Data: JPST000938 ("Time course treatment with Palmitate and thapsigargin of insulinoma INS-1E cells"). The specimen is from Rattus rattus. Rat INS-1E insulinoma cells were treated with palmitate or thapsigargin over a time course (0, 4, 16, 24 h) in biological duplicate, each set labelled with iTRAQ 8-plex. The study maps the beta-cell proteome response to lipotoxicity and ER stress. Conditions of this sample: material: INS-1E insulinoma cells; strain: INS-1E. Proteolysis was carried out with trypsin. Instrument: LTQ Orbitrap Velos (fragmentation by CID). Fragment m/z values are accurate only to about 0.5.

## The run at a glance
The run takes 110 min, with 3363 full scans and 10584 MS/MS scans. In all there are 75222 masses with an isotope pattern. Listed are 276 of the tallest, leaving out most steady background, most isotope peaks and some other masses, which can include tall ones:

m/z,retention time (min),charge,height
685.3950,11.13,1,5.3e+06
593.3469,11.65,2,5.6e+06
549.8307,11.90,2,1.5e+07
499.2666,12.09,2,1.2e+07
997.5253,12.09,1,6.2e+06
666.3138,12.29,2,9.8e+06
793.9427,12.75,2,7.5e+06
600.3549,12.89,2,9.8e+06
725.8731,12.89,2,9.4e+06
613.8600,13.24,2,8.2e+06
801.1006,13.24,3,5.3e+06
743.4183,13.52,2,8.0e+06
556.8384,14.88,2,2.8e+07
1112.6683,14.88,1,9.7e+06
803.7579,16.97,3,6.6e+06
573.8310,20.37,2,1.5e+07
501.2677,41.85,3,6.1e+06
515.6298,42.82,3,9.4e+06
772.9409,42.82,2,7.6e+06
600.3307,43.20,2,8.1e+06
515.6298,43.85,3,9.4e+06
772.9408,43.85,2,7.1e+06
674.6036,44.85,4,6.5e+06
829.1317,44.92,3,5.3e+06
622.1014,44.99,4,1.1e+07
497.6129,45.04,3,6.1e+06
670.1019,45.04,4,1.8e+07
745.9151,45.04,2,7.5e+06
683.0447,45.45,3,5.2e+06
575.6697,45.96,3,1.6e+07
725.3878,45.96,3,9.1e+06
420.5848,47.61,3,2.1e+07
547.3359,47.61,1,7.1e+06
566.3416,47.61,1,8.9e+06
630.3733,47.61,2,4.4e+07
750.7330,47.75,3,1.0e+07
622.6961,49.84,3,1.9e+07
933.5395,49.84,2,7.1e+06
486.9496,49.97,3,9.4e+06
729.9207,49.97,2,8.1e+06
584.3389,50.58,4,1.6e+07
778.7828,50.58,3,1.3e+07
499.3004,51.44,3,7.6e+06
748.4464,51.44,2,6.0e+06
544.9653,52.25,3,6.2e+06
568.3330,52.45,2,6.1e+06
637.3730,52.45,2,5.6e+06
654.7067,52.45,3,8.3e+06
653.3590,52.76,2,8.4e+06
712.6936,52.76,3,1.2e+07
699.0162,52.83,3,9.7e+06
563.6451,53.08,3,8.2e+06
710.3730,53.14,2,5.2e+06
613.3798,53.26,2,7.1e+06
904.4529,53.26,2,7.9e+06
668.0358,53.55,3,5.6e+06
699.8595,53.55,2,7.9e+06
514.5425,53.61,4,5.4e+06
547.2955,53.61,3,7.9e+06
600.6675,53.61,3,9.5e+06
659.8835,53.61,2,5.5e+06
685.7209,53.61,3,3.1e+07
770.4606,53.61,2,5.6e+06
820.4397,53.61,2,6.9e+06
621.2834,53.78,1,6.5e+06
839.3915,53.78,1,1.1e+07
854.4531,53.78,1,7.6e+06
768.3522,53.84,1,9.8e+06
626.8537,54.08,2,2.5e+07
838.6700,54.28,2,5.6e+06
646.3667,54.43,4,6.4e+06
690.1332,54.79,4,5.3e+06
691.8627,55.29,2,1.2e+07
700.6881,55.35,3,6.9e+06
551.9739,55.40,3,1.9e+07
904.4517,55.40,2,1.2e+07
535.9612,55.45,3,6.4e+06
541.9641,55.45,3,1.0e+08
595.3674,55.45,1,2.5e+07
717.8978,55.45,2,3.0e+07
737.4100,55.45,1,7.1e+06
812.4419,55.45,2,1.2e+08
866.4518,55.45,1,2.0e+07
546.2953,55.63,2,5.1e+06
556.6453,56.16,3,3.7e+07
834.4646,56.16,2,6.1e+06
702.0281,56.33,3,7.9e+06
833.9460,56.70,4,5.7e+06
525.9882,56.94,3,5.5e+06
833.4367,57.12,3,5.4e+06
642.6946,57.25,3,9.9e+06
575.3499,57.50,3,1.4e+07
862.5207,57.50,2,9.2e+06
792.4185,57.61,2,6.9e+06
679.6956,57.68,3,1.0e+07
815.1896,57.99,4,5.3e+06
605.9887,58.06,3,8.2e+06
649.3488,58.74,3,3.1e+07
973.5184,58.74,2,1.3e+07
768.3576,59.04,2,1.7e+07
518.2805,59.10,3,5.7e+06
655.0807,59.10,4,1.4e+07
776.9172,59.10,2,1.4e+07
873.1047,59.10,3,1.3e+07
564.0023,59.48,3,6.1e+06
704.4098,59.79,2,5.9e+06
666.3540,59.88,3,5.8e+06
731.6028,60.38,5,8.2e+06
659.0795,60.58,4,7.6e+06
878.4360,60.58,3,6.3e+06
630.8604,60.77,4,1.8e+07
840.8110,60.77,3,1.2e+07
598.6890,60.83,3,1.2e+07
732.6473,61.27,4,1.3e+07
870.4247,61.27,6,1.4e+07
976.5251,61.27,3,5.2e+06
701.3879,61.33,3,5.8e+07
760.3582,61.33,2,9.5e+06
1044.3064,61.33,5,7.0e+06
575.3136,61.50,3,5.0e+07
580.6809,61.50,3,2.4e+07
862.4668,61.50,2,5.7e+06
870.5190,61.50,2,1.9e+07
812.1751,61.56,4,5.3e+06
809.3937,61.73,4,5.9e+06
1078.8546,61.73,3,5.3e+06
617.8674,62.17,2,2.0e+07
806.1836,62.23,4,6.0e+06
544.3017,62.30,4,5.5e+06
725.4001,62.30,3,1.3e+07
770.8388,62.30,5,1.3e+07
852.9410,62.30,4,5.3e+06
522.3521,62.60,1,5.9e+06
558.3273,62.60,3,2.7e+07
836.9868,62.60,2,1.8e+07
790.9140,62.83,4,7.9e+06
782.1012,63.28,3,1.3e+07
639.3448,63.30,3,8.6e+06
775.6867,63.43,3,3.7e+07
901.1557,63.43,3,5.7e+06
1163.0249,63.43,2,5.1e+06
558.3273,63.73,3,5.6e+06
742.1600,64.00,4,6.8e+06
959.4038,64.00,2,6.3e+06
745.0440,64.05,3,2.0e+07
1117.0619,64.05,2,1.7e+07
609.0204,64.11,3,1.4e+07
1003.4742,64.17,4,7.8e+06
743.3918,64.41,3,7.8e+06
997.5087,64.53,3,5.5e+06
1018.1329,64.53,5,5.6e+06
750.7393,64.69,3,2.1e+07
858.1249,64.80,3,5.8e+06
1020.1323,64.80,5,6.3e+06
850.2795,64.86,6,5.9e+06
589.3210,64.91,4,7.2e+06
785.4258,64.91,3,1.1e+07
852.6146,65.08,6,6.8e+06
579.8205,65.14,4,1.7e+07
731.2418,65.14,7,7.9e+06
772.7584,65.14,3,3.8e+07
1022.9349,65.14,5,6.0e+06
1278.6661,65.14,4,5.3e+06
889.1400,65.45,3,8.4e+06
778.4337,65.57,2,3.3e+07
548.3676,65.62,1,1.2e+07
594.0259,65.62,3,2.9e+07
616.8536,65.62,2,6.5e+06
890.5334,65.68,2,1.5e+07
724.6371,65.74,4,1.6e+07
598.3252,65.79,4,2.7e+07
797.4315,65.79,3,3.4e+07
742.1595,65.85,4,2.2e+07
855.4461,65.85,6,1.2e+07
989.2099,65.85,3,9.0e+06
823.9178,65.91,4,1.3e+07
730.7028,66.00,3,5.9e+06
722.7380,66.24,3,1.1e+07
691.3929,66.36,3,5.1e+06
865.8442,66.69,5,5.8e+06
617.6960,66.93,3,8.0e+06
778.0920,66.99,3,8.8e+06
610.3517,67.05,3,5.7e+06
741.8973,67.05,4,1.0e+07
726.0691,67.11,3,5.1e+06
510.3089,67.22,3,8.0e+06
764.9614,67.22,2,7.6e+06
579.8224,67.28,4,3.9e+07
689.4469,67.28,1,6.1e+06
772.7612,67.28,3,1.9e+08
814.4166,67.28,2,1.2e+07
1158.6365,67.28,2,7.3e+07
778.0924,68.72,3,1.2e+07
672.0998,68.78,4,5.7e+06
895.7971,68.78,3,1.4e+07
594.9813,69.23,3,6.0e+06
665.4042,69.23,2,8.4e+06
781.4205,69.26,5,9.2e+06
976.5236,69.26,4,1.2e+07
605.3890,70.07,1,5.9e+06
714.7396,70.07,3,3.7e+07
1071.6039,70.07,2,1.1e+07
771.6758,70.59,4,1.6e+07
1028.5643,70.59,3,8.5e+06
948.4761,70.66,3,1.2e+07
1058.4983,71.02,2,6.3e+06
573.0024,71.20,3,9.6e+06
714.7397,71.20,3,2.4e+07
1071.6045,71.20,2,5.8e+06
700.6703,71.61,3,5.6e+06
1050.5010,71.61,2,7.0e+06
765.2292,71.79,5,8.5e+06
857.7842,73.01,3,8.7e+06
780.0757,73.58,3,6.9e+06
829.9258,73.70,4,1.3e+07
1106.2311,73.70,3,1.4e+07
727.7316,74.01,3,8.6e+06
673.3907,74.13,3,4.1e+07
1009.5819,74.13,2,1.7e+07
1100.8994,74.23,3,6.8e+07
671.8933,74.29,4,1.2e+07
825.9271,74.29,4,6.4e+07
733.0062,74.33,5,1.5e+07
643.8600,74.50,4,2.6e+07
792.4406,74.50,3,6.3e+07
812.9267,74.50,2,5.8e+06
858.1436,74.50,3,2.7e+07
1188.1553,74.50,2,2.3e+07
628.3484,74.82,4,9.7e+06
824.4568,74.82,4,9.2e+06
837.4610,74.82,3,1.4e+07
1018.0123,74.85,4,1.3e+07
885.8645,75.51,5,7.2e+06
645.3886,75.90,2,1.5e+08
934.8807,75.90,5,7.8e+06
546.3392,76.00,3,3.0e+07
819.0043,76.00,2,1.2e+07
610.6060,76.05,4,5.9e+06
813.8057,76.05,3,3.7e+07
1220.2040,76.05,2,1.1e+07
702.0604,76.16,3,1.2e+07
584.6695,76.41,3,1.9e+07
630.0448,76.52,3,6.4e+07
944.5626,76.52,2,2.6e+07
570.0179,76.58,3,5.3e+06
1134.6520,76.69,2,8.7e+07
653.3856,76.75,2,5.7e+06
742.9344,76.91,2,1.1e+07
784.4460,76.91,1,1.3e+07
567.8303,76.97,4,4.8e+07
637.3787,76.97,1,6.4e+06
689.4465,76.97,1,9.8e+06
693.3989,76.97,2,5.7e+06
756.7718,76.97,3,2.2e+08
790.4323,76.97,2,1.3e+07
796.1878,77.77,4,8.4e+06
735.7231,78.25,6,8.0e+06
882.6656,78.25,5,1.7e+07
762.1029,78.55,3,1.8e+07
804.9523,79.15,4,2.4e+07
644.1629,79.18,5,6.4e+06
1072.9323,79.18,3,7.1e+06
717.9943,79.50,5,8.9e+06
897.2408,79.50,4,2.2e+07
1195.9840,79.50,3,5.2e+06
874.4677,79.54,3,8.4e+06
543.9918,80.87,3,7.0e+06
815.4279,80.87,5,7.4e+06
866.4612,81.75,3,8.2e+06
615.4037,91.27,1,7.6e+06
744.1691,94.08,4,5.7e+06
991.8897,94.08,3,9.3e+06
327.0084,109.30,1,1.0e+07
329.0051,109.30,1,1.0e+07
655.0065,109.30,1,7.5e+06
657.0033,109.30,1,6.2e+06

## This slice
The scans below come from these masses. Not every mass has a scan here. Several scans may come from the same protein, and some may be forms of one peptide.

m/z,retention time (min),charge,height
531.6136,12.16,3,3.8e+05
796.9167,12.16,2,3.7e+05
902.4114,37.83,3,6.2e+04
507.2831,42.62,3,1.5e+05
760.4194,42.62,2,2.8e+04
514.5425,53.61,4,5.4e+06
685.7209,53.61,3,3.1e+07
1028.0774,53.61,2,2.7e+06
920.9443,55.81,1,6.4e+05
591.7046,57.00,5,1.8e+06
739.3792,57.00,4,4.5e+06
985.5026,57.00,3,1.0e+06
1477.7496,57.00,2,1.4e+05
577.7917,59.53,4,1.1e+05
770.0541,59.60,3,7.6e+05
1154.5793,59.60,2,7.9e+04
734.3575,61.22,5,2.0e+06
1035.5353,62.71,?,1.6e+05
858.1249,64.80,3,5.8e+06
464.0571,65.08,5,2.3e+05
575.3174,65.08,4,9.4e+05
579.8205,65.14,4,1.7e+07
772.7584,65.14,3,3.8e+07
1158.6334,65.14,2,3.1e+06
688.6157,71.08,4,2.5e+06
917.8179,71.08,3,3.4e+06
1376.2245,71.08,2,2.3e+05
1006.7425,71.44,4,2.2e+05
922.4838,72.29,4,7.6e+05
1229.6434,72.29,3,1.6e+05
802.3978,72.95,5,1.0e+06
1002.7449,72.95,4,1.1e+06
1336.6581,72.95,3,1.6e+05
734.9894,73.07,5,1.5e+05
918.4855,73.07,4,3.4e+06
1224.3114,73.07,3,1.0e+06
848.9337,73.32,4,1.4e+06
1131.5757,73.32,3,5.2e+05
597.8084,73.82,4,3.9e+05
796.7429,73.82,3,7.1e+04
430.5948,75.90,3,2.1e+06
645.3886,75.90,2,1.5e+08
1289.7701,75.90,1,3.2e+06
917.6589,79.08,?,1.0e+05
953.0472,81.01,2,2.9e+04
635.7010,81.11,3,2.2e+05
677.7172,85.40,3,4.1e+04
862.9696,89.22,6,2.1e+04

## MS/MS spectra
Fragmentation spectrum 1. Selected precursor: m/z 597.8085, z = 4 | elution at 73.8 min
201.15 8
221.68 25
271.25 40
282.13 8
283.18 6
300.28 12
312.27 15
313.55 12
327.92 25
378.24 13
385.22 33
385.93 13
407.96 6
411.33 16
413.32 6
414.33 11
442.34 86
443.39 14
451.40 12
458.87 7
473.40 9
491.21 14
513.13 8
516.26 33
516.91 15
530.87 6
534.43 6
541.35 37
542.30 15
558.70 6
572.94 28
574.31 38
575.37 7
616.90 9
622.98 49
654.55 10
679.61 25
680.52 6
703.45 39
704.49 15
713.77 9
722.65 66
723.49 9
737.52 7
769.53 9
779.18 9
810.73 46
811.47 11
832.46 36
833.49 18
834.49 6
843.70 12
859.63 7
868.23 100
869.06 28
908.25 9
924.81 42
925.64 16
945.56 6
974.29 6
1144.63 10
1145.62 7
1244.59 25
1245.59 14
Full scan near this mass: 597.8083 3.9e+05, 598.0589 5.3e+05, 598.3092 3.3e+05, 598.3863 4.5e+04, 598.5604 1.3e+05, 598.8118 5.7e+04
Peak identities:
  312.27 y(2) +HR
  411.33 y(3) +V
  703.45 y(5) +EY
  832.46 y(6) +E
  945.56 y(7) +I
  473.40 y(7)++
  530.87 y(8)++ +D
  1244.59 y(10) +PS
  622.98 y(10)++
  679.61 y(11)++ +L
  810.73 y(13)++ +FD
  868.23 y(14)++ +N[Deamidated]
  924.81 y(15)++ +I
  616.90 y(15)+++
  974.29 y(16)++ +V
  442.34 b(1) +[iTRAQ8plex]-H
  221.68 b(1)++
  541.35 b(2) +V
  271.25 b(2)++
  654.55 b(3) +I
  327.92 b(3)++
  769.53 b(4) +N[Deamidated]
  385.22 b(4)++
  458.87 b(5)++ +F
  516.26 b(6)++ +D
  1144.63 b(7) +L
  572.94 b(7)++
  722.65 b(10)++ +PSD
  779.18 b(11)++ +I
  843.70 b(12)++ +E
  908.25 b(13)++ +E
  414.33 a(1)
  574.31 y(4) or y(9)++
  443.39 b(1) isotope
  542.30 b(2) isotope
  704.49 y(5) isotope
  833.49 y(6) isotope
  1145.62 b(7) isotope
  1245.59 y(10) isotope
Rank 1: [iTRAQ8plex]-HVIN[Deamidated]FDLPSDIEEYVHR
Match confidence: high

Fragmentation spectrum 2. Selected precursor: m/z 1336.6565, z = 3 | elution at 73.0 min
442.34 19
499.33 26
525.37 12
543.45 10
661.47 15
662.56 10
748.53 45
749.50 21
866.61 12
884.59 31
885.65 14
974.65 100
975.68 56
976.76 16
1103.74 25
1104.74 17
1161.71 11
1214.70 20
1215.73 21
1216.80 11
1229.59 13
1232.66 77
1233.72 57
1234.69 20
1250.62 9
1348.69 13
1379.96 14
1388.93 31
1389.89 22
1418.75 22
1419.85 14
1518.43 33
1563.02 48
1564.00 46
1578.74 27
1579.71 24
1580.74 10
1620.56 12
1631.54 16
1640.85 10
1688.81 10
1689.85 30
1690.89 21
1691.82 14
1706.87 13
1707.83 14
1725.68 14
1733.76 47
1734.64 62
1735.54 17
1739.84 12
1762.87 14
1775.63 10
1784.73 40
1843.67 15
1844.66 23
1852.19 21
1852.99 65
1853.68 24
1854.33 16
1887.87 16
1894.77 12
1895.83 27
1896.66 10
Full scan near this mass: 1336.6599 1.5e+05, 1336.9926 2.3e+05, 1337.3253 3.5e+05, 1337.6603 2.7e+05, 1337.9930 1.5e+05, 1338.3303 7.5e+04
Peak identities:
  661.47 y(5)
  748.53 y(6) +S
  974.65 y(8) +PE
  1103.74 y(9) +E
  1232.66 y(10) +E
  1418.75 y(12) +AD
  1578.74 y(13) +C[Carbamidomethyl]
  1706.87 y(14) +Q
  1563.02 y(23)++
  1620.56 y(24)++ +D
  1733.76 y(26)++ +PE
  442.34 b(1) +[iTRAQ8plex]-H
  543.45 b(2) +T
  884.59 b(5) +PED
  1215.73 b(15)++
  1388.93 b(18)++ +C[Carbamidomethyl]AD
  1214.70 y(10)-H2O
  1688.81 y(14)-H2O
  1689.85 y(14)-NH3
  525.37 b(2)-H2O
  866.61 b(5)-H2O
  1379.96 b(18)-H2O++
  749.50 y(6) isotope
  885.65 b(5) isotope
  975.68 y(8) isotope
  1104.74 y(9) isotope
  1233.72 y(10) isotope
  1419.85 y(12) isotope
  1579.71 y(13) isotope
  1690.89 y(14)-NH3 isotope
  1707.83 y(14) isotope
Rank 1: [iTRAQ8plex]-HTPEDYLSC[Carbamidomethyl]YSVLK[iTRAQ8plex]QC[Carbamidomethyl]ADEEPESPLLYR
Match confidence: fairly high

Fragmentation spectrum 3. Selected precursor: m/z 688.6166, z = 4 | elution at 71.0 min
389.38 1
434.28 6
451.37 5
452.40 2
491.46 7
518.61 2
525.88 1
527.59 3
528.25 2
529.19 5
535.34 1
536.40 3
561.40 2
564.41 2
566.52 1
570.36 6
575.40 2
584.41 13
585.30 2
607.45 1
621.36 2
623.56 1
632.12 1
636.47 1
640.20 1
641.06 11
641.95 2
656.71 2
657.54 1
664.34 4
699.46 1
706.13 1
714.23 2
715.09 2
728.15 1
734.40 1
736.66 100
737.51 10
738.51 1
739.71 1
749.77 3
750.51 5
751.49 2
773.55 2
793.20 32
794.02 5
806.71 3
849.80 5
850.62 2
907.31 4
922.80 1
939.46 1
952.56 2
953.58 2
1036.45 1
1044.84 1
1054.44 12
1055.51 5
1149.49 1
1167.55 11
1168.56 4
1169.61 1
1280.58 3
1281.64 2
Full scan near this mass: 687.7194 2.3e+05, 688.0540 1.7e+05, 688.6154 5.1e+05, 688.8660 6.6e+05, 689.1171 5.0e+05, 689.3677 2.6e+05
Peak identities:
  536.40 y(4)
  736.66 y(9)++
  793.20 y(10)++ +L
  907.31 y(12)++ +DI
  434.28 b(1) +[iTRAQ8plex]-E
  664.34 b(3) +TE
  1054.44 b(6) +GW[Dioxidation]D
  1167.55 b(7) +I
  584.41 b(7)++
  1280.58 b(8) +L
  641.06 b(8)++
  1055.51 b(6) isotope
  1168.56 b(7) isotope
  1281.64 b(8) isotope
Rank 1: [iTRAQ8plex]-ETEGW[Dioxidation]DILPENK[iTRAQ8plex]YFLTR
Match confidence: fairly high

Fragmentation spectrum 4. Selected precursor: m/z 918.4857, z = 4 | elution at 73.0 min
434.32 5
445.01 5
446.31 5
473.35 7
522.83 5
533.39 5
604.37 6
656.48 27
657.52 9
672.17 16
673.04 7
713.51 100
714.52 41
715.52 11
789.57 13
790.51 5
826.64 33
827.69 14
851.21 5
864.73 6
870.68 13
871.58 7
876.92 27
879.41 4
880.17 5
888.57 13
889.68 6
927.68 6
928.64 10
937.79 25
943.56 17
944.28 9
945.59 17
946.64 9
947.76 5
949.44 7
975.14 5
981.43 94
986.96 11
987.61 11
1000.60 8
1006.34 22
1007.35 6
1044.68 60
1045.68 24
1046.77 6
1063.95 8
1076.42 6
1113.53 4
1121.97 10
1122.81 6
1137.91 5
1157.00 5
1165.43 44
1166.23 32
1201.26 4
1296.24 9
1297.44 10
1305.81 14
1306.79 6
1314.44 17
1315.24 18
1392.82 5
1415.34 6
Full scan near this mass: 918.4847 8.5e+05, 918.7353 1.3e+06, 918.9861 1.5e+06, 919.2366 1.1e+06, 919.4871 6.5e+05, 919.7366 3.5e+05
Peak identities:
  446.31 y(4)
  656.48 y(6) +PI
  713.51 y(7) +G
  826.64 y(8) +I
  672.17 y(13)++
  1314.44 y(24)++
  434.32 b(1) +[iTRAQ8plex]-E
  533.39 b(2) +V
  604.37 b(3) +A
  789.57 b(5) +GQ
  888.57 b(6) +V
  945.59 b(7) +G
  1044.68 b(8) +V
  1121.97 b(18)++
  1165.43 b(19)++ +S
  928.64 b(7)-NH3 or y(26)+++
  657.52 y(6) isotope
  714.52 y(7) isotope
  790.51 b(5) isotope
  827.69 y(8) isotope
  889.68 b(6) isotope
  946.64 b(7) isotope
  1045.68 b(8) isotope
Rank 1: [iTRAQ8plex]-EVAGQVGVPLQDLM[Oxidation]VRNDSPC[Carbamidomethyl]GTTIGPILASR
Match confidence: high

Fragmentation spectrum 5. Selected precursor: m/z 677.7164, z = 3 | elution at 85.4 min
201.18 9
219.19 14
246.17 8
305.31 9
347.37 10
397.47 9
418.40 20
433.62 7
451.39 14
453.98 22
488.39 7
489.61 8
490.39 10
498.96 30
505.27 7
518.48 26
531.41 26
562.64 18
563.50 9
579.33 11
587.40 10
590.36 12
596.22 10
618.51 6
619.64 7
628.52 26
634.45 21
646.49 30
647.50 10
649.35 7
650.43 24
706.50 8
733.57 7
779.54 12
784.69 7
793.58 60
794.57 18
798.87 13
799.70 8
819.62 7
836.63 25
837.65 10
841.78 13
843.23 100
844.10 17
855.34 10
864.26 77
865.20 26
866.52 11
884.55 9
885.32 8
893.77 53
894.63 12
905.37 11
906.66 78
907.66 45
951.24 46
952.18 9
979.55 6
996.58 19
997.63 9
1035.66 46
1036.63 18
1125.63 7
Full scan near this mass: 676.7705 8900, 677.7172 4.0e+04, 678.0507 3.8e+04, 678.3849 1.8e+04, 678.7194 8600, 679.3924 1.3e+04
Peak identities:
  246.17 y(2) +NL
  347.37 y(3) +T
  779.54 y(4) +K[iTRAQ8plex]
  836.63 y(5) +G
  996.58 y(6) +C[Carbamidomethyl]
  498.96 y(6)++
  1125.63 y(7) +E
  418.40 b(1) +[iTRAQ8plex]-L
  531.41 b(2) +I
  646.49 b(3) +D
  793.58 b(4) +F
  906.66 b(5) +L
  1035.66 b(6) +E
  518.48 b(6)++
  843.23 b(9)++ +C[Carbamidomethyl]GK[iTRAQ8plex]
  893.77 b(10)++ +T
  819.62 y(5)-NH3
  979.55 y(6)-NH3
  628.52 b(3)-H2O
  884.55 b(10)-H2O++
  618.51 a(3)
  647.50 b(3) isotope
  794.57 b(4) isotope
  837.65 y(5) isotope
  907.66 b(5) isotope
  997.63 y(6) isotope
  1036.63 b(6) isotope
Rank 1: [iTRAQ8plex]-LIDFLEC[Carbamidomethyl]GK[iTRAQ8plex]TNL
Match confidence: high

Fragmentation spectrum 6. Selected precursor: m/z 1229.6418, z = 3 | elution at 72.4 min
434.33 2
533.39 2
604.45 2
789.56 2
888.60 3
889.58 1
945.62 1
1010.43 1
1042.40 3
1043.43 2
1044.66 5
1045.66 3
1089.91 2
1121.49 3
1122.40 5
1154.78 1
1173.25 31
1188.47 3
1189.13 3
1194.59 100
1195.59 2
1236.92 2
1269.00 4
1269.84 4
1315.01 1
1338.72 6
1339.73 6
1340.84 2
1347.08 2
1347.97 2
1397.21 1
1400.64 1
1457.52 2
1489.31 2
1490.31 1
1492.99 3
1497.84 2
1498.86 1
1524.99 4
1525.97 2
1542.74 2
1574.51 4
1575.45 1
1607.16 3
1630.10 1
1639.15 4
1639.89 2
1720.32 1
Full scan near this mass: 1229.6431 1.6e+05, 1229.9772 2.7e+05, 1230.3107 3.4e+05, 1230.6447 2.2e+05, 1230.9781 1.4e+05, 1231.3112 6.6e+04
Peak identities:
  434.33 b(1) +[iTRAQ8plex]-E
  888.60 b(6)
  1044.66 b(8) +GV
  1121.49 b(18)++
  1236.92 b(10)-H2O
  889.58 b(6) isotope
  1045.66 b(8) isotope
Rank 1: [iTRAQ8plex]-EVAGQVGVPLQDLM[Oxidation]VRNDSP[Oxidation]C[Carbamidomethyl]GTTIGPILASR
Match confidence: very low
Alternatives: [iTRAQ8plex]-EVAGQVGVPLQDLM[Oxidation]VRNDSPC[Carbamidomethyl]GTTIGP[Oxidation]ILASR [very low]
These differ only in where the modification sits.

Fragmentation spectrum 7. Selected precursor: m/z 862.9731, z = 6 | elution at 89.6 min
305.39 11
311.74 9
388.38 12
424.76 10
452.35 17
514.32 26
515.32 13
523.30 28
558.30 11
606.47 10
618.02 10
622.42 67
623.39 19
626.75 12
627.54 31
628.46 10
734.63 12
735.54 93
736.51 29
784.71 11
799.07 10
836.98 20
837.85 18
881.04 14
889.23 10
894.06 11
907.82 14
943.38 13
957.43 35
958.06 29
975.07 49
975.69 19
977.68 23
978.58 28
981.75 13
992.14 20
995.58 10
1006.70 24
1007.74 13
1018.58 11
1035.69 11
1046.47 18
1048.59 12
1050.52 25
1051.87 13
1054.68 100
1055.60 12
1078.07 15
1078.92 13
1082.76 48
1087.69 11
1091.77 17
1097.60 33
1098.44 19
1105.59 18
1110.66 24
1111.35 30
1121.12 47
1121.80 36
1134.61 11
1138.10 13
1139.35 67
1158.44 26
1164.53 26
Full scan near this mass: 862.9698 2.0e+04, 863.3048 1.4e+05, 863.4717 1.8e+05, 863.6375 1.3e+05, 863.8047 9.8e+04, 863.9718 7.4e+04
Peak identities:
  1091.77 y(7)
  1046.47 b(6)
  618.02 b(8)++ +ST
  1054.68 b(24)+++
  514.32 b(2)-H2O
Rank 1: [iTRAQ8plex]-VQRPC[Carbamidomethyl]TSTPMIDSFVRLMNEFTNMPVPPK[iTRAQ8plex]PRQALGDK[iTRAQ8plex] selected as M+2
Match confidence: very low

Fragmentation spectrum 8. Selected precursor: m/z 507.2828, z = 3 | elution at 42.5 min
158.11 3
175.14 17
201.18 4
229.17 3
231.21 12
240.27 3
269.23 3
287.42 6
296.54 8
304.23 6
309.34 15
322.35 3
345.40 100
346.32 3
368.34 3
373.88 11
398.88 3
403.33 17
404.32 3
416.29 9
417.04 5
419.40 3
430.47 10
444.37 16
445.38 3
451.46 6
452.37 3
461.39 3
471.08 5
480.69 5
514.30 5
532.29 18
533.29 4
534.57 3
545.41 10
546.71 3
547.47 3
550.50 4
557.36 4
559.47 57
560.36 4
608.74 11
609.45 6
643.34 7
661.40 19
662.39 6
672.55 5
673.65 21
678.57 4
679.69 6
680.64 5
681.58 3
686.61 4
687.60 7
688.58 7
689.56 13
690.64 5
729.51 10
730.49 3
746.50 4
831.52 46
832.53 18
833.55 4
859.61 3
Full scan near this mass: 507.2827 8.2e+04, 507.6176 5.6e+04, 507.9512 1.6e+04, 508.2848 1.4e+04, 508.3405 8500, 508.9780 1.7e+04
Peak identities:
  175.14 y(1) +R
  304.23 y(2) +E
  403.33 y(3) +V
  532.29 y(4) +E
  661.40 y(5) +E
  831.52 y(7) +GI
  416.29 y(7)++
  461.39 b(1) +[iTRAQ8plex]-R
  231.21 b(1)++
  689.56 b(3) +LD
  345.40 b(3)++
  746.50 b(4) +G
  373.88 b(4)++
  859.61 b(5) +I
  430.47 b(5)++
  559.47 b(7)++ +EE
  608.74 b(8)++ +V
  673.65 b(9)++ +E
  514.30 y(4)-H2O
  729.51 b(4)-NH3
  404.32 y(3) isotope
  533.29 y(4) isotope
  662.39 y(5) isotope
  690.64 b(3) isotope
  730.49 b(4)-NH3 isotope
  832.53 y(7) isotope
Rank 1: [iTRAQ8plex]-RLDGIEEVER
Match confidence: high

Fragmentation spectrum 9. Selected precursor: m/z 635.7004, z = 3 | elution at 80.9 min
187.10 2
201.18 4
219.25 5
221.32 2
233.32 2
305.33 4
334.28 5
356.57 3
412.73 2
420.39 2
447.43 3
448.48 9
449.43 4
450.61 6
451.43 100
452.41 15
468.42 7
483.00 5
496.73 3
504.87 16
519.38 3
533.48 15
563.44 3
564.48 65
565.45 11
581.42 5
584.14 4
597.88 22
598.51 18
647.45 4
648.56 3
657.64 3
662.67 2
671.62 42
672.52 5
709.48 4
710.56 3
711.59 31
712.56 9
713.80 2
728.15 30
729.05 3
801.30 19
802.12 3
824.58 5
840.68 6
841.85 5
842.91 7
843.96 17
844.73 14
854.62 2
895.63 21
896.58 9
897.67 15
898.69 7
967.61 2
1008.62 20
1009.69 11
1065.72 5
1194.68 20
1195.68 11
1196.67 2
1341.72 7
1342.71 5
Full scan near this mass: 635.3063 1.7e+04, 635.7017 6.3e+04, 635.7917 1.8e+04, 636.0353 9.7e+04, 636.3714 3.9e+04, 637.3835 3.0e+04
Peak identities:
  451.43 y(1) +K[iTRAQ8plex]
  564.48 y(2) +I
  711.59 y(3) +F
  840.68 y(4) +E
  897.67 y(5) +G
  468.42 b(1) +[iTRAQ8plex]-Y
  581.42 b(2) +L
  709.48 b(3) +Q
  824.58 b(4) +D
  895.63 b(5) +A
  448.48 b(5)++
  1008.62 b(6) +L
  504.87 b(6)++
  1065.72 b(7) +G
  533.48 b(7)++
  1194.68 b(8) +E
  597.88 b(8)++
  1341.72 b(9) +F
  671.62 b(9)++
  728.15 b(10)++ +I
  563.44 b(2)-H2O
  452.41 y(1) isotope
  565.45 y(2) isotope
  712.56 y(3) isotope
  896.58 b(5) isotope
  898.69 y(5) isotope
  1009.69 b(6) isotope
  1195.68 b(8) isotope
  1342.71 b(9) isotope
Rank 1: [iTRAQ8plex]-YLQDALGEFIK[iTRAQ8plex]
Match confidence: high

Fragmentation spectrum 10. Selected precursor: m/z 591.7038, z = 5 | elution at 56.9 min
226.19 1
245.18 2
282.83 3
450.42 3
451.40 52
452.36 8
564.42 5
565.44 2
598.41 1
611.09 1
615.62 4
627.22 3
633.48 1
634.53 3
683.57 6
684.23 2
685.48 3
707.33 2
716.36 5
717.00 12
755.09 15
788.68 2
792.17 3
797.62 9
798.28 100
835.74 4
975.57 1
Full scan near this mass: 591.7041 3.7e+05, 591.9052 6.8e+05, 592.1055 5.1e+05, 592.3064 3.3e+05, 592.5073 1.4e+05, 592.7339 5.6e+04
Peak identities:
  451.40 y(1) +K[iTRAQ8plex]
  564.42 y(2) +I
  282.83 y(2)++
  634.53 b(9)++
  683.57 b(15)+++
  755.09 b(17)+++ +VD
  452.36 y(1) isotope
  565.44 y(2) isotope
Rank 1: [iTRAQ8plex]-ENGVTHPIDYHTTDYVDEIK[iTRAQ8plex]
Match confidence: fairly high

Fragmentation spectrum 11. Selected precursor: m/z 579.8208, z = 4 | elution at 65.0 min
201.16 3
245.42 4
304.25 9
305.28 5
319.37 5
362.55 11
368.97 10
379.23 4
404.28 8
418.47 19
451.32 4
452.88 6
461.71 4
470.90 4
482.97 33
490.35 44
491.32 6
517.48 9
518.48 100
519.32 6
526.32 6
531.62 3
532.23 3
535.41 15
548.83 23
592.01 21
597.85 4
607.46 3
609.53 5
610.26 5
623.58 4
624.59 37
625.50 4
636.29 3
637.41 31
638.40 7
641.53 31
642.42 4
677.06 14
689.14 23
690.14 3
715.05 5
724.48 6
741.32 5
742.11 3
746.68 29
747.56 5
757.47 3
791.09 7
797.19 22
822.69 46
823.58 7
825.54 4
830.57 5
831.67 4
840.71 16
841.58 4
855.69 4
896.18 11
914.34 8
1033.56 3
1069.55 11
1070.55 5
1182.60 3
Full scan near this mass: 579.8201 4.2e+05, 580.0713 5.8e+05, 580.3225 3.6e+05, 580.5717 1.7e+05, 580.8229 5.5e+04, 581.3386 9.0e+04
Peak identities:
  607.46 y(2) +K[iTRAQ8plex]R
  304.25 y(2)++
  368.97 y(3)++ +E
  418.47 y(4)++ +V
  482.97 y(5)++ +E
  518.48 y(6)++ +A
  624.59 y(8)++ +LV
  689.14 y(9)++ +E
  746.68 y(10)++ +D
  797.19 y(11)++ +T
  840.71 y(12)++ +S
  490.35 b(2) +[iTRAQ8plex]-GQ
  637.41 b(3) +F
  724.48 b(4) +S
  825.54 b(5) +T
  1069.55 b(7) +DE
  535.41 b(7)++
  1182.60 b(8) +L
  592.01 b(8)++
  641.53 b(9)++ +V
  677.06 b(10)++ +A
  791.09 b(12)++ +EV
  855.69 b(13)++ +E
  491.32 b(2) isotope
  638.40 b(3) isotope
  1070.55 b(7) isotope
Rank 1: [iTRAQ8plex]-GQFSTDELVAEVEK[iTRAQ8plex]R
Match confidence: high

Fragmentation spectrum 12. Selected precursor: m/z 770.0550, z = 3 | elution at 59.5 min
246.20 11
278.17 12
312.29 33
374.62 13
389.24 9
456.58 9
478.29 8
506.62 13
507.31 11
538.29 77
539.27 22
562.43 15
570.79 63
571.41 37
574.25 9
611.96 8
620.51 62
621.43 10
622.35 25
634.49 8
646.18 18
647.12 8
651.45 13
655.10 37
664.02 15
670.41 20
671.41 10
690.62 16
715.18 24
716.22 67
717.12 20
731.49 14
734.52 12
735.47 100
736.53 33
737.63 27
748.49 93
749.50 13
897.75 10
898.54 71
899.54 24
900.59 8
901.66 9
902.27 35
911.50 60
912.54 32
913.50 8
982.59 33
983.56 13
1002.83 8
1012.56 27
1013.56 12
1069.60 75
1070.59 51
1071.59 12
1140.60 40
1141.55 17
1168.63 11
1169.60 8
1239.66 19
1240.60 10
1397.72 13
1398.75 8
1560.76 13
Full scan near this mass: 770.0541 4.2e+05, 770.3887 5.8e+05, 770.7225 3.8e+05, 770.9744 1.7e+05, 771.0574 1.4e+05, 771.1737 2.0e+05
Peak identities:
  312.29 y(2) +HR
  538.29 y(4) +PE
  651.45 y(5) +L
  748.49 y(6) +P
  911.50 y(7) +Y
  456.58 y(7)++
  982.59 y(8) +A
  1069.60 y(9) +S
  1168.63 y(10) +V
  901.66 y(15)++
  507.31 b(2) +[iTRAQ8plex]-SD
  622.35 b(3) +D
  735.47 b(4) +I
  898.54 b(5) +Y
  1012.56 b(6) +N
  1140.60 b(7) +Q
  1239.66 b(8) +V
  620.51 b(8)++
  664.02 b(9)++ +S
  1397.72 b(10) +A
  1560.76 b(11) +Y
  731.49 y(6)-NH3
  655.10 b(9)-H2O++
  690.62 b(10)-H2O++
  539.27 y(4) isotope
  736.53 b(4) isotope
  749.50 y(6) isotope
  899.54 b(5) isotope
  912.54 y(7) isotope
  983.56 y(8) isotope
  1013.56 b(6) isotope
  1070.59 y(9) isotope
  1141.55 b(7) isotope
  1169.60 y(10) isotope
  1240.60 b(8) isotope
  1398.75 b(10) isotope
Rank 1: [iTRAQ8plex]-SDDIYNQVSAYPLPEHR
Match confidence: high

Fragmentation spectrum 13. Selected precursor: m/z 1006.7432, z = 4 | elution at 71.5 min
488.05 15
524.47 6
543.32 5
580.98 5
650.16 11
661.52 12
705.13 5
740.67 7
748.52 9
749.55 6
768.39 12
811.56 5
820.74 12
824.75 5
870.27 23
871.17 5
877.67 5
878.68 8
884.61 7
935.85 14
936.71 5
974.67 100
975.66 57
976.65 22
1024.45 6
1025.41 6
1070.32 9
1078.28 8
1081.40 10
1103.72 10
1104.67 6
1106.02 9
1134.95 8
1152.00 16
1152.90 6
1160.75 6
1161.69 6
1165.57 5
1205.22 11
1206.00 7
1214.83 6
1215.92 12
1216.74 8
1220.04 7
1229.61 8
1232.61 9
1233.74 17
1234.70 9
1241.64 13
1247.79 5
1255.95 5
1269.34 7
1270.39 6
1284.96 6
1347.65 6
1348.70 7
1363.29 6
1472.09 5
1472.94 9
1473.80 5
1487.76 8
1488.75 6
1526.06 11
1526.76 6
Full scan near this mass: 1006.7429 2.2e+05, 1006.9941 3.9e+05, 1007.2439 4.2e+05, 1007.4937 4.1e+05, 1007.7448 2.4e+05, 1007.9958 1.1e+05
Peak identities: no ion series assigned
Rank 1: no reliable match

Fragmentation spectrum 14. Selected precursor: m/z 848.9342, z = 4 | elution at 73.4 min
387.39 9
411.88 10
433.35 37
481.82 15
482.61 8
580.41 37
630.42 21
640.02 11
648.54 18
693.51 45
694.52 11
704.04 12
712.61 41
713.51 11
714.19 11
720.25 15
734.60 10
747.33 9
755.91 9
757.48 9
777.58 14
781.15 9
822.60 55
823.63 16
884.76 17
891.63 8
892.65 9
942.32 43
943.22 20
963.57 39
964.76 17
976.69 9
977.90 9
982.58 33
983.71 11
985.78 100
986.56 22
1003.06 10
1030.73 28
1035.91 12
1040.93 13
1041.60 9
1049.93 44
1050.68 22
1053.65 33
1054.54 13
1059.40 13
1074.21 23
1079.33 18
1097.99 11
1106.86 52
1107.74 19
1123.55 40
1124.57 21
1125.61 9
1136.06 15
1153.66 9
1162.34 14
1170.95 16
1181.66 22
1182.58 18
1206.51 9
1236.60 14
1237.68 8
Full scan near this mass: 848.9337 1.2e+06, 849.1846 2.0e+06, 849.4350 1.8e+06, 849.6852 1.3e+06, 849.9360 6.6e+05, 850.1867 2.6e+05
Peak identities:
  387.39 y(3) +VLR
  630.42 y(5) +NE
  777.58 y(6) +F
  963.57 y(8) +EG
  1123.55 y(9) +C[Carbamidomethyl]
  1236.60 y(10) +L
  884.76 y(12)++ +VK[iTRAQ8plex]
  942.32 y(13)++ +D
  985.78 y(14)++ +S
  1049.93 y(15)++ +Q
  1106.86 y(16)++ +N
  1170.95 y(17)++ +Q
  433.35 b(1) +[iTRAQ8plex]-Q
  580.41 b(2) +F
  693.51 b(3) +L
  822.60 b(4) +E
  982.58 b(5) +C[Carbamidomethyl]
  1053.65 b(6) +A
  1181.66 b(7) +Q
  712.61 b(9)++ +NQ
  1079.33 b(13)++
  1153.66 a(7)
  694.52 b(3) isotope
  823.63 b(4) isotope
  964.76 y(8) isotope
  983.71 b(5) isotope
  1054.54 b(6) isotope
  1124.57 y(9) isotope
  1182.58 b(7) isotope
  1237.68 y(10) isotope
Rank 1: [iTRAQ8plex]-QFLEC[Carbamidomethyl]AQNQSDVK[iTRAQ8plex]LC[Carbamidomethyl]EGFNEVLR
Match confidence: high

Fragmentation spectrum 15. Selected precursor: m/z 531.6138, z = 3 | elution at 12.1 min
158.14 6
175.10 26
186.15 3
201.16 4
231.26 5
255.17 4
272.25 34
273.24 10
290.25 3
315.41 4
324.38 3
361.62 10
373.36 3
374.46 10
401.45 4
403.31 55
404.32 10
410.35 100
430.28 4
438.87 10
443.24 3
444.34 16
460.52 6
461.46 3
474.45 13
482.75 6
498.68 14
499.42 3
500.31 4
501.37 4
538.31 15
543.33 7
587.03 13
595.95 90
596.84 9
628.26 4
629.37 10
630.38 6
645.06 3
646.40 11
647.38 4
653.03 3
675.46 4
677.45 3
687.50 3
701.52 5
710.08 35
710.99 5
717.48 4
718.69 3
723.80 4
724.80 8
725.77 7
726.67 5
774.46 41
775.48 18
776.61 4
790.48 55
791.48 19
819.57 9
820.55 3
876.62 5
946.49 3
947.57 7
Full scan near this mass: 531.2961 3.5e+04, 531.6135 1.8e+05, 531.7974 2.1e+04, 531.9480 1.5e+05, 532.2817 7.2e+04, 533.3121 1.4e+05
Peak identities:
  175.10 y(1) +R
  290.25 y(2) +D
  403.31 y(3) +L
  646.40 y(5) +QD
  717.48 y(6) +A
  774.46 y(7) +G
  946.49 y(9) +GD
  231.26 b(1)++ +[iTRAQ8plex]-R
  819.57 b(5)
  410.35 b(5)++
  876.62 b(6) +G
  438.87 b(6)++
  947.57 b(7) +A
  474.45 b(7)++
  538.31 b(8)++ +Q
  595.95 b(9)++ +D
  710.08 b(11)++ +LD
  158.14 y(1)-NH3
  272.25 y(2)-H2O
  500.31 y(4)-H2O
  629.37 y(5)-NH3
  687.50 b(4)-NH3
  587.03 b(9)-H2O++
  404.32 y(3) isotope
  775.48 y(7) isotope
  820.55 b(5) isotope
Rank 1: [iTRAQ8plex]-RVSGDGAQDLDR
Match confidence: high

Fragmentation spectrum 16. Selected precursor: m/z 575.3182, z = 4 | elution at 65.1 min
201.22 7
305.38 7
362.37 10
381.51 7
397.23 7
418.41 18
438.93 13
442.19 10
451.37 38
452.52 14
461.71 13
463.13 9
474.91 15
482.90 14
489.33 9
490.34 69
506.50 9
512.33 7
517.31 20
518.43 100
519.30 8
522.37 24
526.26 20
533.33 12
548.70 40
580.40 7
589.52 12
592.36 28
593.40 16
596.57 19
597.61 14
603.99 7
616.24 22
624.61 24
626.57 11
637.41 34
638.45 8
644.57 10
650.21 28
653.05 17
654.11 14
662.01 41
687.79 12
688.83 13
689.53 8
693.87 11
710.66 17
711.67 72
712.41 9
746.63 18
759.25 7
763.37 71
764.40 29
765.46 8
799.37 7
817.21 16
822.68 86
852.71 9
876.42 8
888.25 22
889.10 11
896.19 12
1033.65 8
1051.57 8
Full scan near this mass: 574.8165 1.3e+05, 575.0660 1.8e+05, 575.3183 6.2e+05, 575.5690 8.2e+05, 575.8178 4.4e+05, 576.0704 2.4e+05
Peak identities:
  418.41 y(4)++
  482.90 y(5)++ +E
  518.43 y(6)++ +A
  624.61 y(8)++ +LV
  688.83 y(9)++ +E
  746.63 y(10)++ +D
  603.99 y(13)+++ +FS[Dehydrated]T
  362.37 b(1) +[iTRAQ8plex]-G
  490.34 b(2) +Q
  637.41 b(3) +F
  1051.57 b(7)
  526.26 b(7)++
  822.68 y(12)-H2O++
  517.31 b(7)-H2O++
  638.45 b(3) isotope
Rank 1: [iTRAQ8plex]-GQFS[Dehydrated]TDELVAEVEK[iTRAQ8plex]R
Match confidence: low
Alternatives: [iTRAQ8plex]-GQFST[Dehydrated]DELVAEVEK[iTRAQ8plex]R [very low]; [iTRAQ8plex]-GQFSTD[Dehydrated]ELVAEVEK[iTRAQ8plex]R [very low]
These differ only in where the modification sits.

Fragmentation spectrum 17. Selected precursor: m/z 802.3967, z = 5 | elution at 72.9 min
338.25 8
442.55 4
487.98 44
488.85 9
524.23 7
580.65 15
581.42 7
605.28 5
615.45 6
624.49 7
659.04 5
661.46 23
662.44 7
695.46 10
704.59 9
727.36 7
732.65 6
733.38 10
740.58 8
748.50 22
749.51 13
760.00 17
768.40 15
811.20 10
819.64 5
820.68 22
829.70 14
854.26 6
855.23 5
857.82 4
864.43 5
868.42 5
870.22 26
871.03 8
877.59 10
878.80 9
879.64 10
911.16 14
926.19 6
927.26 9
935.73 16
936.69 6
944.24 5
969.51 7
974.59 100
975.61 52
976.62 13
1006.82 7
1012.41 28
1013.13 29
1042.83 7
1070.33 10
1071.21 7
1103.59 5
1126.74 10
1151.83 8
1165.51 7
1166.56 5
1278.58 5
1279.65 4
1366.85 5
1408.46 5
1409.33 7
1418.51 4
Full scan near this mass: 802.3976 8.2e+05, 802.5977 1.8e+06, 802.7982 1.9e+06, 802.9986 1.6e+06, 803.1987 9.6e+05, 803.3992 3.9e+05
Same neutral mass as scan 2, in a different charge state and at about the same time. The peaks in common include scan 2's y(5), y(6), y(8) and y(9).
Peak identities:
  338.25 y(2) +YR
  661.46 y(5) +PLL
  748.50 y(6) +S
  877.59 y(7) +E
  974.59 y(8) +P
  487.98 y(8)++
  1103.59 y(9) +E
  854.26 y(14)++
  1070.33 y(15)++ +K[iTRAQ8plex]
  1126.74 y(16)++ +L
  624.49 b(8)++
  704.59 b(9)++ +C[Carbamidomethyl]
  829.70 b(11)++ +YS
  935.73 b(13)++ +VL
  1151.83 b(14)++ +K[iTRAQ8plex]
  768.40 b(14)+++
  811.20 b(15)+++ +Q
  1012.41 b(20)+++
  662.44 y(5) isotope
  749.51 y(6) isotope
  975.61 y(8) isotope
Rank 1: [iTRAQ8plex]-HTPEDYLSC[Carbamidomethyl]YSVLK[iTRAQ8plex]QC[Carbamidomethyl]ADEEPESPLLYR
Match confidence: high

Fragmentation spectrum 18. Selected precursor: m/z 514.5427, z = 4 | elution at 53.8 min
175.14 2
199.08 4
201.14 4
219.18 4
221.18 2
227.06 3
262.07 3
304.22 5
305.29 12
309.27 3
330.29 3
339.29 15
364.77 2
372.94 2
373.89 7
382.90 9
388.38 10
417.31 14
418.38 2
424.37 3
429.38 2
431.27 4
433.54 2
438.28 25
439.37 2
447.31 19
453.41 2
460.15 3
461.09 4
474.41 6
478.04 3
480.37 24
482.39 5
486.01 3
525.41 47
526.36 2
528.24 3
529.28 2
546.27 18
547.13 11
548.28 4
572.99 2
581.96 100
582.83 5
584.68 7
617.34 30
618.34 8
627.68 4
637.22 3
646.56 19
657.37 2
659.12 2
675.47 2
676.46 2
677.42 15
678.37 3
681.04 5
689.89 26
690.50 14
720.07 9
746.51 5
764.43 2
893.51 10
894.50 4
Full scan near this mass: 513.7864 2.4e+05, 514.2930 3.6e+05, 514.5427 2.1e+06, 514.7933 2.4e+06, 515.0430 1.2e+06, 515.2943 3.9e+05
Peak identities:
  175.14 y(1) +R
  304.22 y(2) +E
  417.31 y(3) +L
  546.27 y(4) +E
  617.34 y(5) +A
  309.27 y(5)++
  525.41 y(6)++ +K[iTRAQ8plex]
  581.96 y(7)++ +L
  388.38 y(7)+++
  646.56 y(8)++ +E
  689.89 y(9)++ +S
  677.42 b(3) +[Acetyl]-SDK[iTRAQ8plex]
  339.29 b(3)++
  764.43 b(4) +S
  382.90 b(4)++
  893.51 b(5) +E
  447.31 b(5)++
  720.07 b(7)++ +LK[iTRAQ8plex]
  480.37 b(7)+++
  227.06 b(2)-H2O
  418.38 y(3) isotope
  618.34 y(5) isotope
  678.37 b(3) isotope
  894.50 b(5) isotope
Rank 1: [Acetyl]-SDK[iTRAQ8plex]SELK[iTRAQ8plex]AELER
Match confidence: high

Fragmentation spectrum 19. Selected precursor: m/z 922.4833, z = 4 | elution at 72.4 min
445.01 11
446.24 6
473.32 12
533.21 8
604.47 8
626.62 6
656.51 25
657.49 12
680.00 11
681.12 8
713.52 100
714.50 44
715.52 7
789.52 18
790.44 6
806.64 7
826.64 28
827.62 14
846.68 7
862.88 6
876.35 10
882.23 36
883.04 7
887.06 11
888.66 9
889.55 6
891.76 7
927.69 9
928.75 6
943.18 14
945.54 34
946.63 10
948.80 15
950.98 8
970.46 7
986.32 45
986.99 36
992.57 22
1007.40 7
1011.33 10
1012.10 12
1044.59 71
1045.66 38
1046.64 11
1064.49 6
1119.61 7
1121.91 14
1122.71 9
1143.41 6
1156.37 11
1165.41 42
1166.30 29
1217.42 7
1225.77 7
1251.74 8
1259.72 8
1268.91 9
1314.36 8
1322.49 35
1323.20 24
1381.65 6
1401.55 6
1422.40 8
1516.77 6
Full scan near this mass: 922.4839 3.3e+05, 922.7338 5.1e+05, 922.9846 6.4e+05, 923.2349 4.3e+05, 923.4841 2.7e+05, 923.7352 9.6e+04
Against scan 4, the neutral mass is about 15.99 Da heavier. Recurring here: scan 4's b(6), b(7), b(8), b(18)++, b(19)++, y(6), y(7) and y(8). Shifted by that mass, divided by the ion's charge: scan 4's y(13)++ to 680.00, y(24)++ to 1322.49.
Peak identities:
  656.51 y(6)
  713.52 y(7) +G
  826.64 y(8) +I
  927.69 y(9) +T
  680.00 y(13)++
  1217.42 y(22)++
  1322.49 y(24)++ +PL
  882.23 y(24)+++
  604.47 b(3) +[iTRAQ8plex]-EVA
  789.52 b(5) +GQ
  888.66 b(6) +V
  445.01 b(6)++
  945.54 b(7) +G
  473.32 b(7)++
  1044.59 b(8) +V
  1007.40 b(16)++
  1121.91 b(18)++ +ND
  1165.41 b(19)++ +S
  1156.37 b(19)-H2O++
  1422.40 b(24)-H2O++
  657.49 y(6) isotope
  714.50 y(7) isotope
  790.44 b(5) isotope
  827.62 y(8) isotope
  889.55 b(6) isotope
  928.75 y(9) isotope
  946.63 b(7) isotope
  1045.66 b(8) isotope
Rank 1: [iTRAQ8plex]-EVAGQVGVPLQDLM[Oxidation]VRNDSP[Oxidation]C[Carbamidomethyl]GTTIGPILASR
Match confidence: low
Alternatives: [iTRAQ8plex]-EVAGQVGVP[Oxidation]LQDLMVRNDSP[Oxidation]C[Carbamidomethyl]GTTIGPILASR [very low]
These differ only in where the modification sits.

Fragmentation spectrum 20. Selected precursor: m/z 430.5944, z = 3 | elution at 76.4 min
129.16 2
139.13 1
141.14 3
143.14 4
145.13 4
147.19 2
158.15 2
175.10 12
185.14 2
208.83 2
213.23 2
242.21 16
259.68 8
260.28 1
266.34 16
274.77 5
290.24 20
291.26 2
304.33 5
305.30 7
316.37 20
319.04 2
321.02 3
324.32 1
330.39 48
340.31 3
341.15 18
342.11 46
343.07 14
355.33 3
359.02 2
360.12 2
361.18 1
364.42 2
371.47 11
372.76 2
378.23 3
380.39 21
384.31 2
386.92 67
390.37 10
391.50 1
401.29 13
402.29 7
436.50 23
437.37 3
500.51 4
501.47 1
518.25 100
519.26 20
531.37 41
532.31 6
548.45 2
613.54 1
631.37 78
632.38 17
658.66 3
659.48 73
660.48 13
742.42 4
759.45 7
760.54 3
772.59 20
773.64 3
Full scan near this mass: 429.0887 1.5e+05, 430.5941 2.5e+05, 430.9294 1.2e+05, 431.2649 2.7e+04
Peak identities:
  175.10 y(1) +R
  290.24 y(2) +D
  518.25 y(4) +VE
  259.68 y(4)++
  631.37 y(5) +L
  316.37 y(5)++
  759.45 y(6) +Q
  380.39 y(6)++
  531.37 b(2) +[iTRAQ8plex]-LL
  266.34 b(2)++
  659.48 b(3) +Q
  330.39 b(3)++
  772.59 b(4) +L
  386.92 b(4)++
  436.50 b(5)++ +V
  158.15 y(1)-NH3
  401.29 y(3)-H2O
  742.42 y(6)-NH3
  371.47 y(6)-H2O++
  390.37 a(1)
  519.26 y(4) isotope
  532.31 b(2) isotope
  632.38 y(5) isotope
  660.48 b(3) isotope
  760.54 y(6) isotope
  773.64 b(4) isotope
Rank 1: [iTRAQ8plex]-LLQLVEDR
Match confidence: high

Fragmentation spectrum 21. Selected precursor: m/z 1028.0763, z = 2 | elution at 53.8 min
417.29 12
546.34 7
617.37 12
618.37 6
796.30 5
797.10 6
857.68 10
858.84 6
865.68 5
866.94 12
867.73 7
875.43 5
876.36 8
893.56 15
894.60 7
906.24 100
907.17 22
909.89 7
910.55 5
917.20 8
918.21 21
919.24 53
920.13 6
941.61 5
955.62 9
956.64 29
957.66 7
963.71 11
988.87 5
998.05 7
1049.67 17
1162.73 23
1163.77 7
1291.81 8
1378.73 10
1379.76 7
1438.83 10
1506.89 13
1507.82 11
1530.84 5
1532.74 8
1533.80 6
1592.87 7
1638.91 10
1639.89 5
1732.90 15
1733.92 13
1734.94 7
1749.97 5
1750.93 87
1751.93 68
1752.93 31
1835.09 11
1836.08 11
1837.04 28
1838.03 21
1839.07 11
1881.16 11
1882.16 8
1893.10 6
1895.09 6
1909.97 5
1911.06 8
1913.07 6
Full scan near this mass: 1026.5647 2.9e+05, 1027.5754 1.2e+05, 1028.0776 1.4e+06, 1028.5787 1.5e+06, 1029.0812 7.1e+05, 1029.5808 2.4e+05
Same neutral mass as scan 18, at another charge and at about the same time. Shared peaks include that scan's b(5), y(3), y(4) and y(5).
Peak identities:
  417.29 y(3) +LER
  546.34 y(4) +E
  617.37 y(5) +A
  1049.67 y(6) +K[iTRAQ8plex]
  1162.73 y(7) +L
  1291.81 y(8) +E
  1378.73 y(9) +S
  906.24 y(10)++ +K[iTRAQ8plex]
  963.71 y(11)++ +D
  893.56 b(5)
  1438.83 b(7) +LK[iTRAQ8plex]
  1638.91 b(9) +AE
  1881.16 b(11) +LE
  875.43 b(5)-H2O
  876.36 b(5)-NH3 or b(10)++
  618.37 y(5) isotope
  894.60 b(5) isotope
  1163.77 y(7) isotope
  1379.76 y(9) isotope
  1639.89 b(9) isotope
  1882.16 b(11) isotope
Rank 1: [Acetyl]-SDK[iTRAQ8plex]SELK[iTRAQ8plex]AELER
Match confidence: high

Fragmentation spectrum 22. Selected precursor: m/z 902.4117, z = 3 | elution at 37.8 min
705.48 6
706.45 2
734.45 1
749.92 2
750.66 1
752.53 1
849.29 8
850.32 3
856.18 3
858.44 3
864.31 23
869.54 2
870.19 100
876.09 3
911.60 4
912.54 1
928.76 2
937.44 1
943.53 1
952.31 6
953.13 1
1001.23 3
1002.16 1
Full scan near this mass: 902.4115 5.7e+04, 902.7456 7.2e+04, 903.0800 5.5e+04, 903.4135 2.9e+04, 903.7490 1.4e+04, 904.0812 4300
Peak identities:
  1001.23 y(16)++
  849.29 y(14)++ or y(6)-H2O
  870.19 prec-H3PO4+++
Rank 1: [iTRAQ8plex]-ERDHS[Phospho]PTPSVFNSDEERYR
Match confidence: low

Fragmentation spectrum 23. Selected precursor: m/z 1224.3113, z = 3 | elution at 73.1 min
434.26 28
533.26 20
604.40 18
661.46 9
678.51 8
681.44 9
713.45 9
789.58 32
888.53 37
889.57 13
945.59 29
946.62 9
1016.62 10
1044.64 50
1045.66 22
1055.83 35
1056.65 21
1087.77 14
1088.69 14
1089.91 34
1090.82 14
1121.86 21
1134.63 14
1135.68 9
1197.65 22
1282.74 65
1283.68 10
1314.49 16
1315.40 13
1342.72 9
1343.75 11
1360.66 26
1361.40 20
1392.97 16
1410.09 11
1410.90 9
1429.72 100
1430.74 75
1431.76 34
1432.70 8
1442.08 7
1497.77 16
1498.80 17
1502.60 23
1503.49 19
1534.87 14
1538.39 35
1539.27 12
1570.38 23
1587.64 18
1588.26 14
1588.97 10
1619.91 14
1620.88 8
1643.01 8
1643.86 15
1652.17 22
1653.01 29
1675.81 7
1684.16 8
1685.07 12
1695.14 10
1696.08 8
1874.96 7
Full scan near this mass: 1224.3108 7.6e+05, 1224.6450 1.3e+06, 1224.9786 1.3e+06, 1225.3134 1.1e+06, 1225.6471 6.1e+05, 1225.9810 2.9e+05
The same neutral mass as scan 4, at another charge and at about the same time. Shared peaks include that scan's b(3), b(5), b(6), b(7), b(8), b(18)++, y(7) and y(24)++.
Peak identities:
  713.45 y(7)
  1342.72 y(13)
  1429.72 y(14) +S
  1087.77 y(20)++
  1314.49 y(24)++
  1442.08 y(27)++ +VGV
  434.26 b(1) +[iTRAQ8plex]-E
  533.26 b(2) +V
  604.40 b(3) +A
  661.46 b(4) +G
  789.58 b(5) +Q
  888.53 b(6) +V
  945.59 b(7) +G
  1044.64 b(8) +V
  1497.77 b(12)
  1121.86 b(18)++
  1016.62 a(8)
  889.57 b(6) isotope
  946.62 b(7) isotope
  1045.66 b(8) isotope
  1430.74 y(14) isotope
  1498.80 b(12) isotope
Rank 1: [iTRAQ8plex]-EVAGQVGVPLQDLM[Oxidation]VRNDSPC[Carbamidomethyl]GTTIGPILASR
Match confidence: fairly high

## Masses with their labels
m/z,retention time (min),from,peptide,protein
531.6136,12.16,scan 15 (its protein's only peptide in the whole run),[iTRAQ8plex]-RVSGDGAQDLDR,Irs2 (rests on one peptide)
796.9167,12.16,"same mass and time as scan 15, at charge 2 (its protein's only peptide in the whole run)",[iTRAQ8plex]-RVSGDGAQDLDR,Irs2 (rests on one peptide)
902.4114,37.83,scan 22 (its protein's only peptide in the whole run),[iTRAQ8plex]-ERDHS[Phospho]PTPSVFNSDEERYR (uncertain),"Fip1l1, if the peptide is right (rests on one peptide)"
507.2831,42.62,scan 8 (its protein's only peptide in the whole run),[iTRAQ8plex]-RLDGIEEVER,Filip1 (rests on one peptide)
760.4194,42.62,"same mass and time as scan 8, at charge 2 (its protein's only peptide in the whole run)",[iTRAQ8plex]-RLDGIEEVER,Filip1 (rests on one peptide)
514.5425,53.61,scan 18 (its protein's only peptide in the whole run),[Acetyl]-SDK[iTRAQ8plex]SELK[iTRAQ8plex]AELER,Dync1i2 (rests on one peptide)
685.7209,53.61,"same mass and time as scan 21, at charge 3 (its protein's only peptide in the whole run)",[Acetyl]-SDK[iTRAQ8plex]SELK[iTRAQ8plex]AELER,Dync1i2 (rests on one peptide)
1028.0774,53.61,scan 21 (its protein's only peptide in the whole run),[Acetyl]-SDK[iTRAQ8plex]SELK[iTRAQ8plex]AELER,Dync1i2 (rests on one peptide)
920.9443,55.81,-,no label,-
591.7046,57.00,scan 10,[iTRAQ8plex]-ENGVTHPIDYHTTDYVDEIK[iTRAQ8plex],Vat1
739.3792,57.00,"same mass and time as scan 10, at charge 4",[iTRAQ8plex]-ENGVTHPIDYHTTDYVDEIK[iTRAQ8plex],Vat1
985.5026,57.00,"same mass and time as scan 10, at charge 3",[iTRAQ8plex]-ENGVTHPIDYHTTDYVDEIK[iTRAQ8plex],Vat1
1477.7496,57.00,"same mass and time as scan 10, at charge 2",[iTRAQ8plex]-ENGVTHPIDYHTTDYVDEIK[iTRAQ8plex],Vat1
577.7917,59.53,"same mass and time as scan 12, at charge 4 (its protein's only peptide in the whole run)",[iTRAQ8plex]-SDDIYNQVSAYPLPEHR,Washc5 (rests on one peptide)
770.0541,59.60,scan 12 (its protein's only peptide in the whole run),[iTRAQ8plex]-SDDIYNQVSAYPLPEHR,Washc5 (rests on one peptide)
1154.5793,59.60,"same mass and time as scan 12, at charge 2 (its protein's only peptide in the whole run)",[iTRAQ8plex]-SDDIYNQVSAYPLPEHR,Washc5 (rests on one peptide)
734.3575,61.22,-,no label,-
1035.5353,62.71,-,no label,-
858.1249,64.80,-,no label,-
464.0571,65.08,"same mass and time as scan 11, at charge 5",[iTRAQ8plex]-GQFSTDELVAEVEK[iTRAQ8plex]R,Cltc
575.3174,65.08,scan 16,[iTRAQ8plex]-GQFS[Dehydrated]TDELVAEVEK[iTRAQ8plex]R (site uncertain),Cltc
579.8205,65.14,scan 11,[iTRAQ8plex]-GQFSTDELVAEVEK[iTRAQ8plex]R,Cltc
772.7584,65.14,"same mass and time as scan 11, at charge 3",[iTRAQ8plex]-GQFSTDELVAEVEK[iTRAQ8plex]R,Cltc
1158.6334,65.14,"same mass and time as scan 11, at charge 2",[iTRAQ8plex]-GQFSTDELVAEVEK[iTRAQ8plex]R,Cltc
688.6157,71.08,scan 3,[iTRAQ8plex]-ETEGW[Dioxidation]DILPENK[iTRAQ8plex]YFLTR,Dnpep
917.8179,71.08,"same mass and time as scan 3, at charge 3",[iTRAQ8plex]-ETEGW[Dioxidation]DILPENK[iTRAQ8plex]YFLTR,Dnpep
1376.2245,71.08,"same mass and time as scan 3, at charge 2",[iTRAQ8plex]-ETEGW[Dioxidation]DILPENK[iTRAQ8plex]YFLTR,Dnpep
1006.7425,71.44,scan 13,no label,-
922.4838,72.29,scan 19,[iTRAQ8plex]-EVAGQVGVPLQDLM[Oxidation]VRNDSP[Oxidation]C[Carbamidomethyl]GTTIGPILASR (uncertain),"Dnpep, if the peptide is right"
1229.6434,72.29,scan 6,[iTRAQ8plex]-EVAGQVGVPLQDLM[Oxidation]VRNDSP[Oxidation]C[Carbamidomethyl]GTTIGPILASR (only a guess),"Dnpep, if the peptide is right"
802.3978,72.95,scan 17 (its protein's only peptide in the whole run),[iTRAQ8plex]-HTPEDYLSC[Carbamidomethyl]YSVLK[iTRAQ8plex]QC[Carbamidomethyl]ADEEPESPLLYR,Rassf6 (rests on one peptide)
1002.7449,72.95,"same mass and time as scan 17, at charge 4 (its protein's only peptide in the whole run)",[iTRAQ8plex]-HTPEDYLSC[Carbamidomethyl]YSVLK[iTRAQ8plex]QC[Carbamidomethyl]ADEEPESPLLYR,Rassf6 (rests on one peptide)
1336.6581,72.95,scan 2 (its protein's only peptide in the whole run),[iTRAQ8plex]-HTPEDYLSC[Carbamidomethyl]YSVLK[iTRAQ8plex]QC[Carbamidomethyl]ADEEPESPLLYR,Rassf6 (rests on one peptide)
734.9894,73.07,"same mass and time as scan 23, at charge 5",[iTRAQ8plex]-EVAGQVGVPLQDLM[Oxidation]VRNDSPC[Carbamidomethyl]GTTIGPILASR,Dnpep
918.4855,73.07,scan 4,[iTRAQ8plex]-EVAGQVGVPLQDLM[Oxidation]VRNDSPC[Carbamidomethyl]GTTIGPILASR,Dnpep
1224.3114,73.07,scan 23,[iTRAQ8plex]-EVAGQVGVPLQDLM[Oxidation]VRNDSPC[Carbamidomethyl]GTTIGPILASR,Dnpep
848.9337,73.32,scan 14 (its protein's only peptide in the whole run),[iTRAQ8plex]-QFLEC[Carbamidomethyl]AQNQSDVK[iTRAQ8plex]LC[Carbamidomethyl]EGFNEVLR,Zbed5 (rests on one peptide)
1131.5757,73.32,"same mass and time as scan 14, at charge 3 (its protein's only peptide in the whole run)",[iTRAQ8plex]-QFLEC[Carbamidomethyl]AQNQSDVK[iTRAQ8plex]LC[Carbamidomethyl]EGFNEVLR,Zbed5 (rests on one peptide)
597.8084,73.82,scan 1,[iTRAQ8plex]-HVIN[Deamidated]FDLPSDIEEYVHR,Ddx3x
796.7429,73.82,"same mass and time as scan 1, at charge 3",[iTRAQ8plex]-HVIN[Deamidated]FDLPSDIEEYVHR,Ddx3x
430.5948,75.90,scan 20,[iTRAQ8plex]-LLQLVEDR,Ddx5
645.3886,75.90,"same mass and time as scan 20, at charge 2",[iTRAQ8plex]-LLQLVEDR,Ddx5
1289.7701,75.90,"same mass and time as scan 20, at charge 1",[iTRAQ8plex]-LLQLVEDR,Ddx5
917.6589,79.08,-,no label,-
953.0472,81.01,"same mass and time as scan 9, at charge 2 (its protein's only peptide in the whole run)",[iTRAQ8plex]-YLQDALGEFIK[iTRAQ8plex],Dab2ip (rests on one peptide)
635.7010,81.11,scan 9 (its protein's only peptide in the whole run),[iTRAQ8plex]-YLQDALGEFIK[iTRAQ8plex],Dab2ip (rests on one peptide)
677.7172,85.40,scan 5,[iTRAQ8plex]-LIDFLEC[Carbamidomethyl]GK[iTRAQ8plex]TNL,Ddx5
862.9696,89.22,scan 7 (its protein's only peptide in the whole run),[iTRAQ8plex]-VQRPC[Carbamidomethyl]TSTPMIDSFVRLMNEFTNMPVPPK[iTRAQ8plex]PRQALGDK[iTRAQ8plex] selected as M+2 (only a guess),"Usp10, if the peptide is right (rests on one peptide)"

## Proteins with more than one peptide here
- Scans 3, 4 and 23: 2 peptides of Aspartyl aminopeptidase (Dnpep, A6JW17, Rattus norvegicus). These scans cover residues 57-73 and 398-429 of its 480 residues. Scans 6 and 19 may belong here too.
- Scans 5 and 20: 2 peptides of Probable ATP-dependent RNA helicase DDX5 (Ddx5, A0A8I6G4Y3, Rattus norvegicus). These scans cover residues 230-241 and 473-480 of its 617 residues.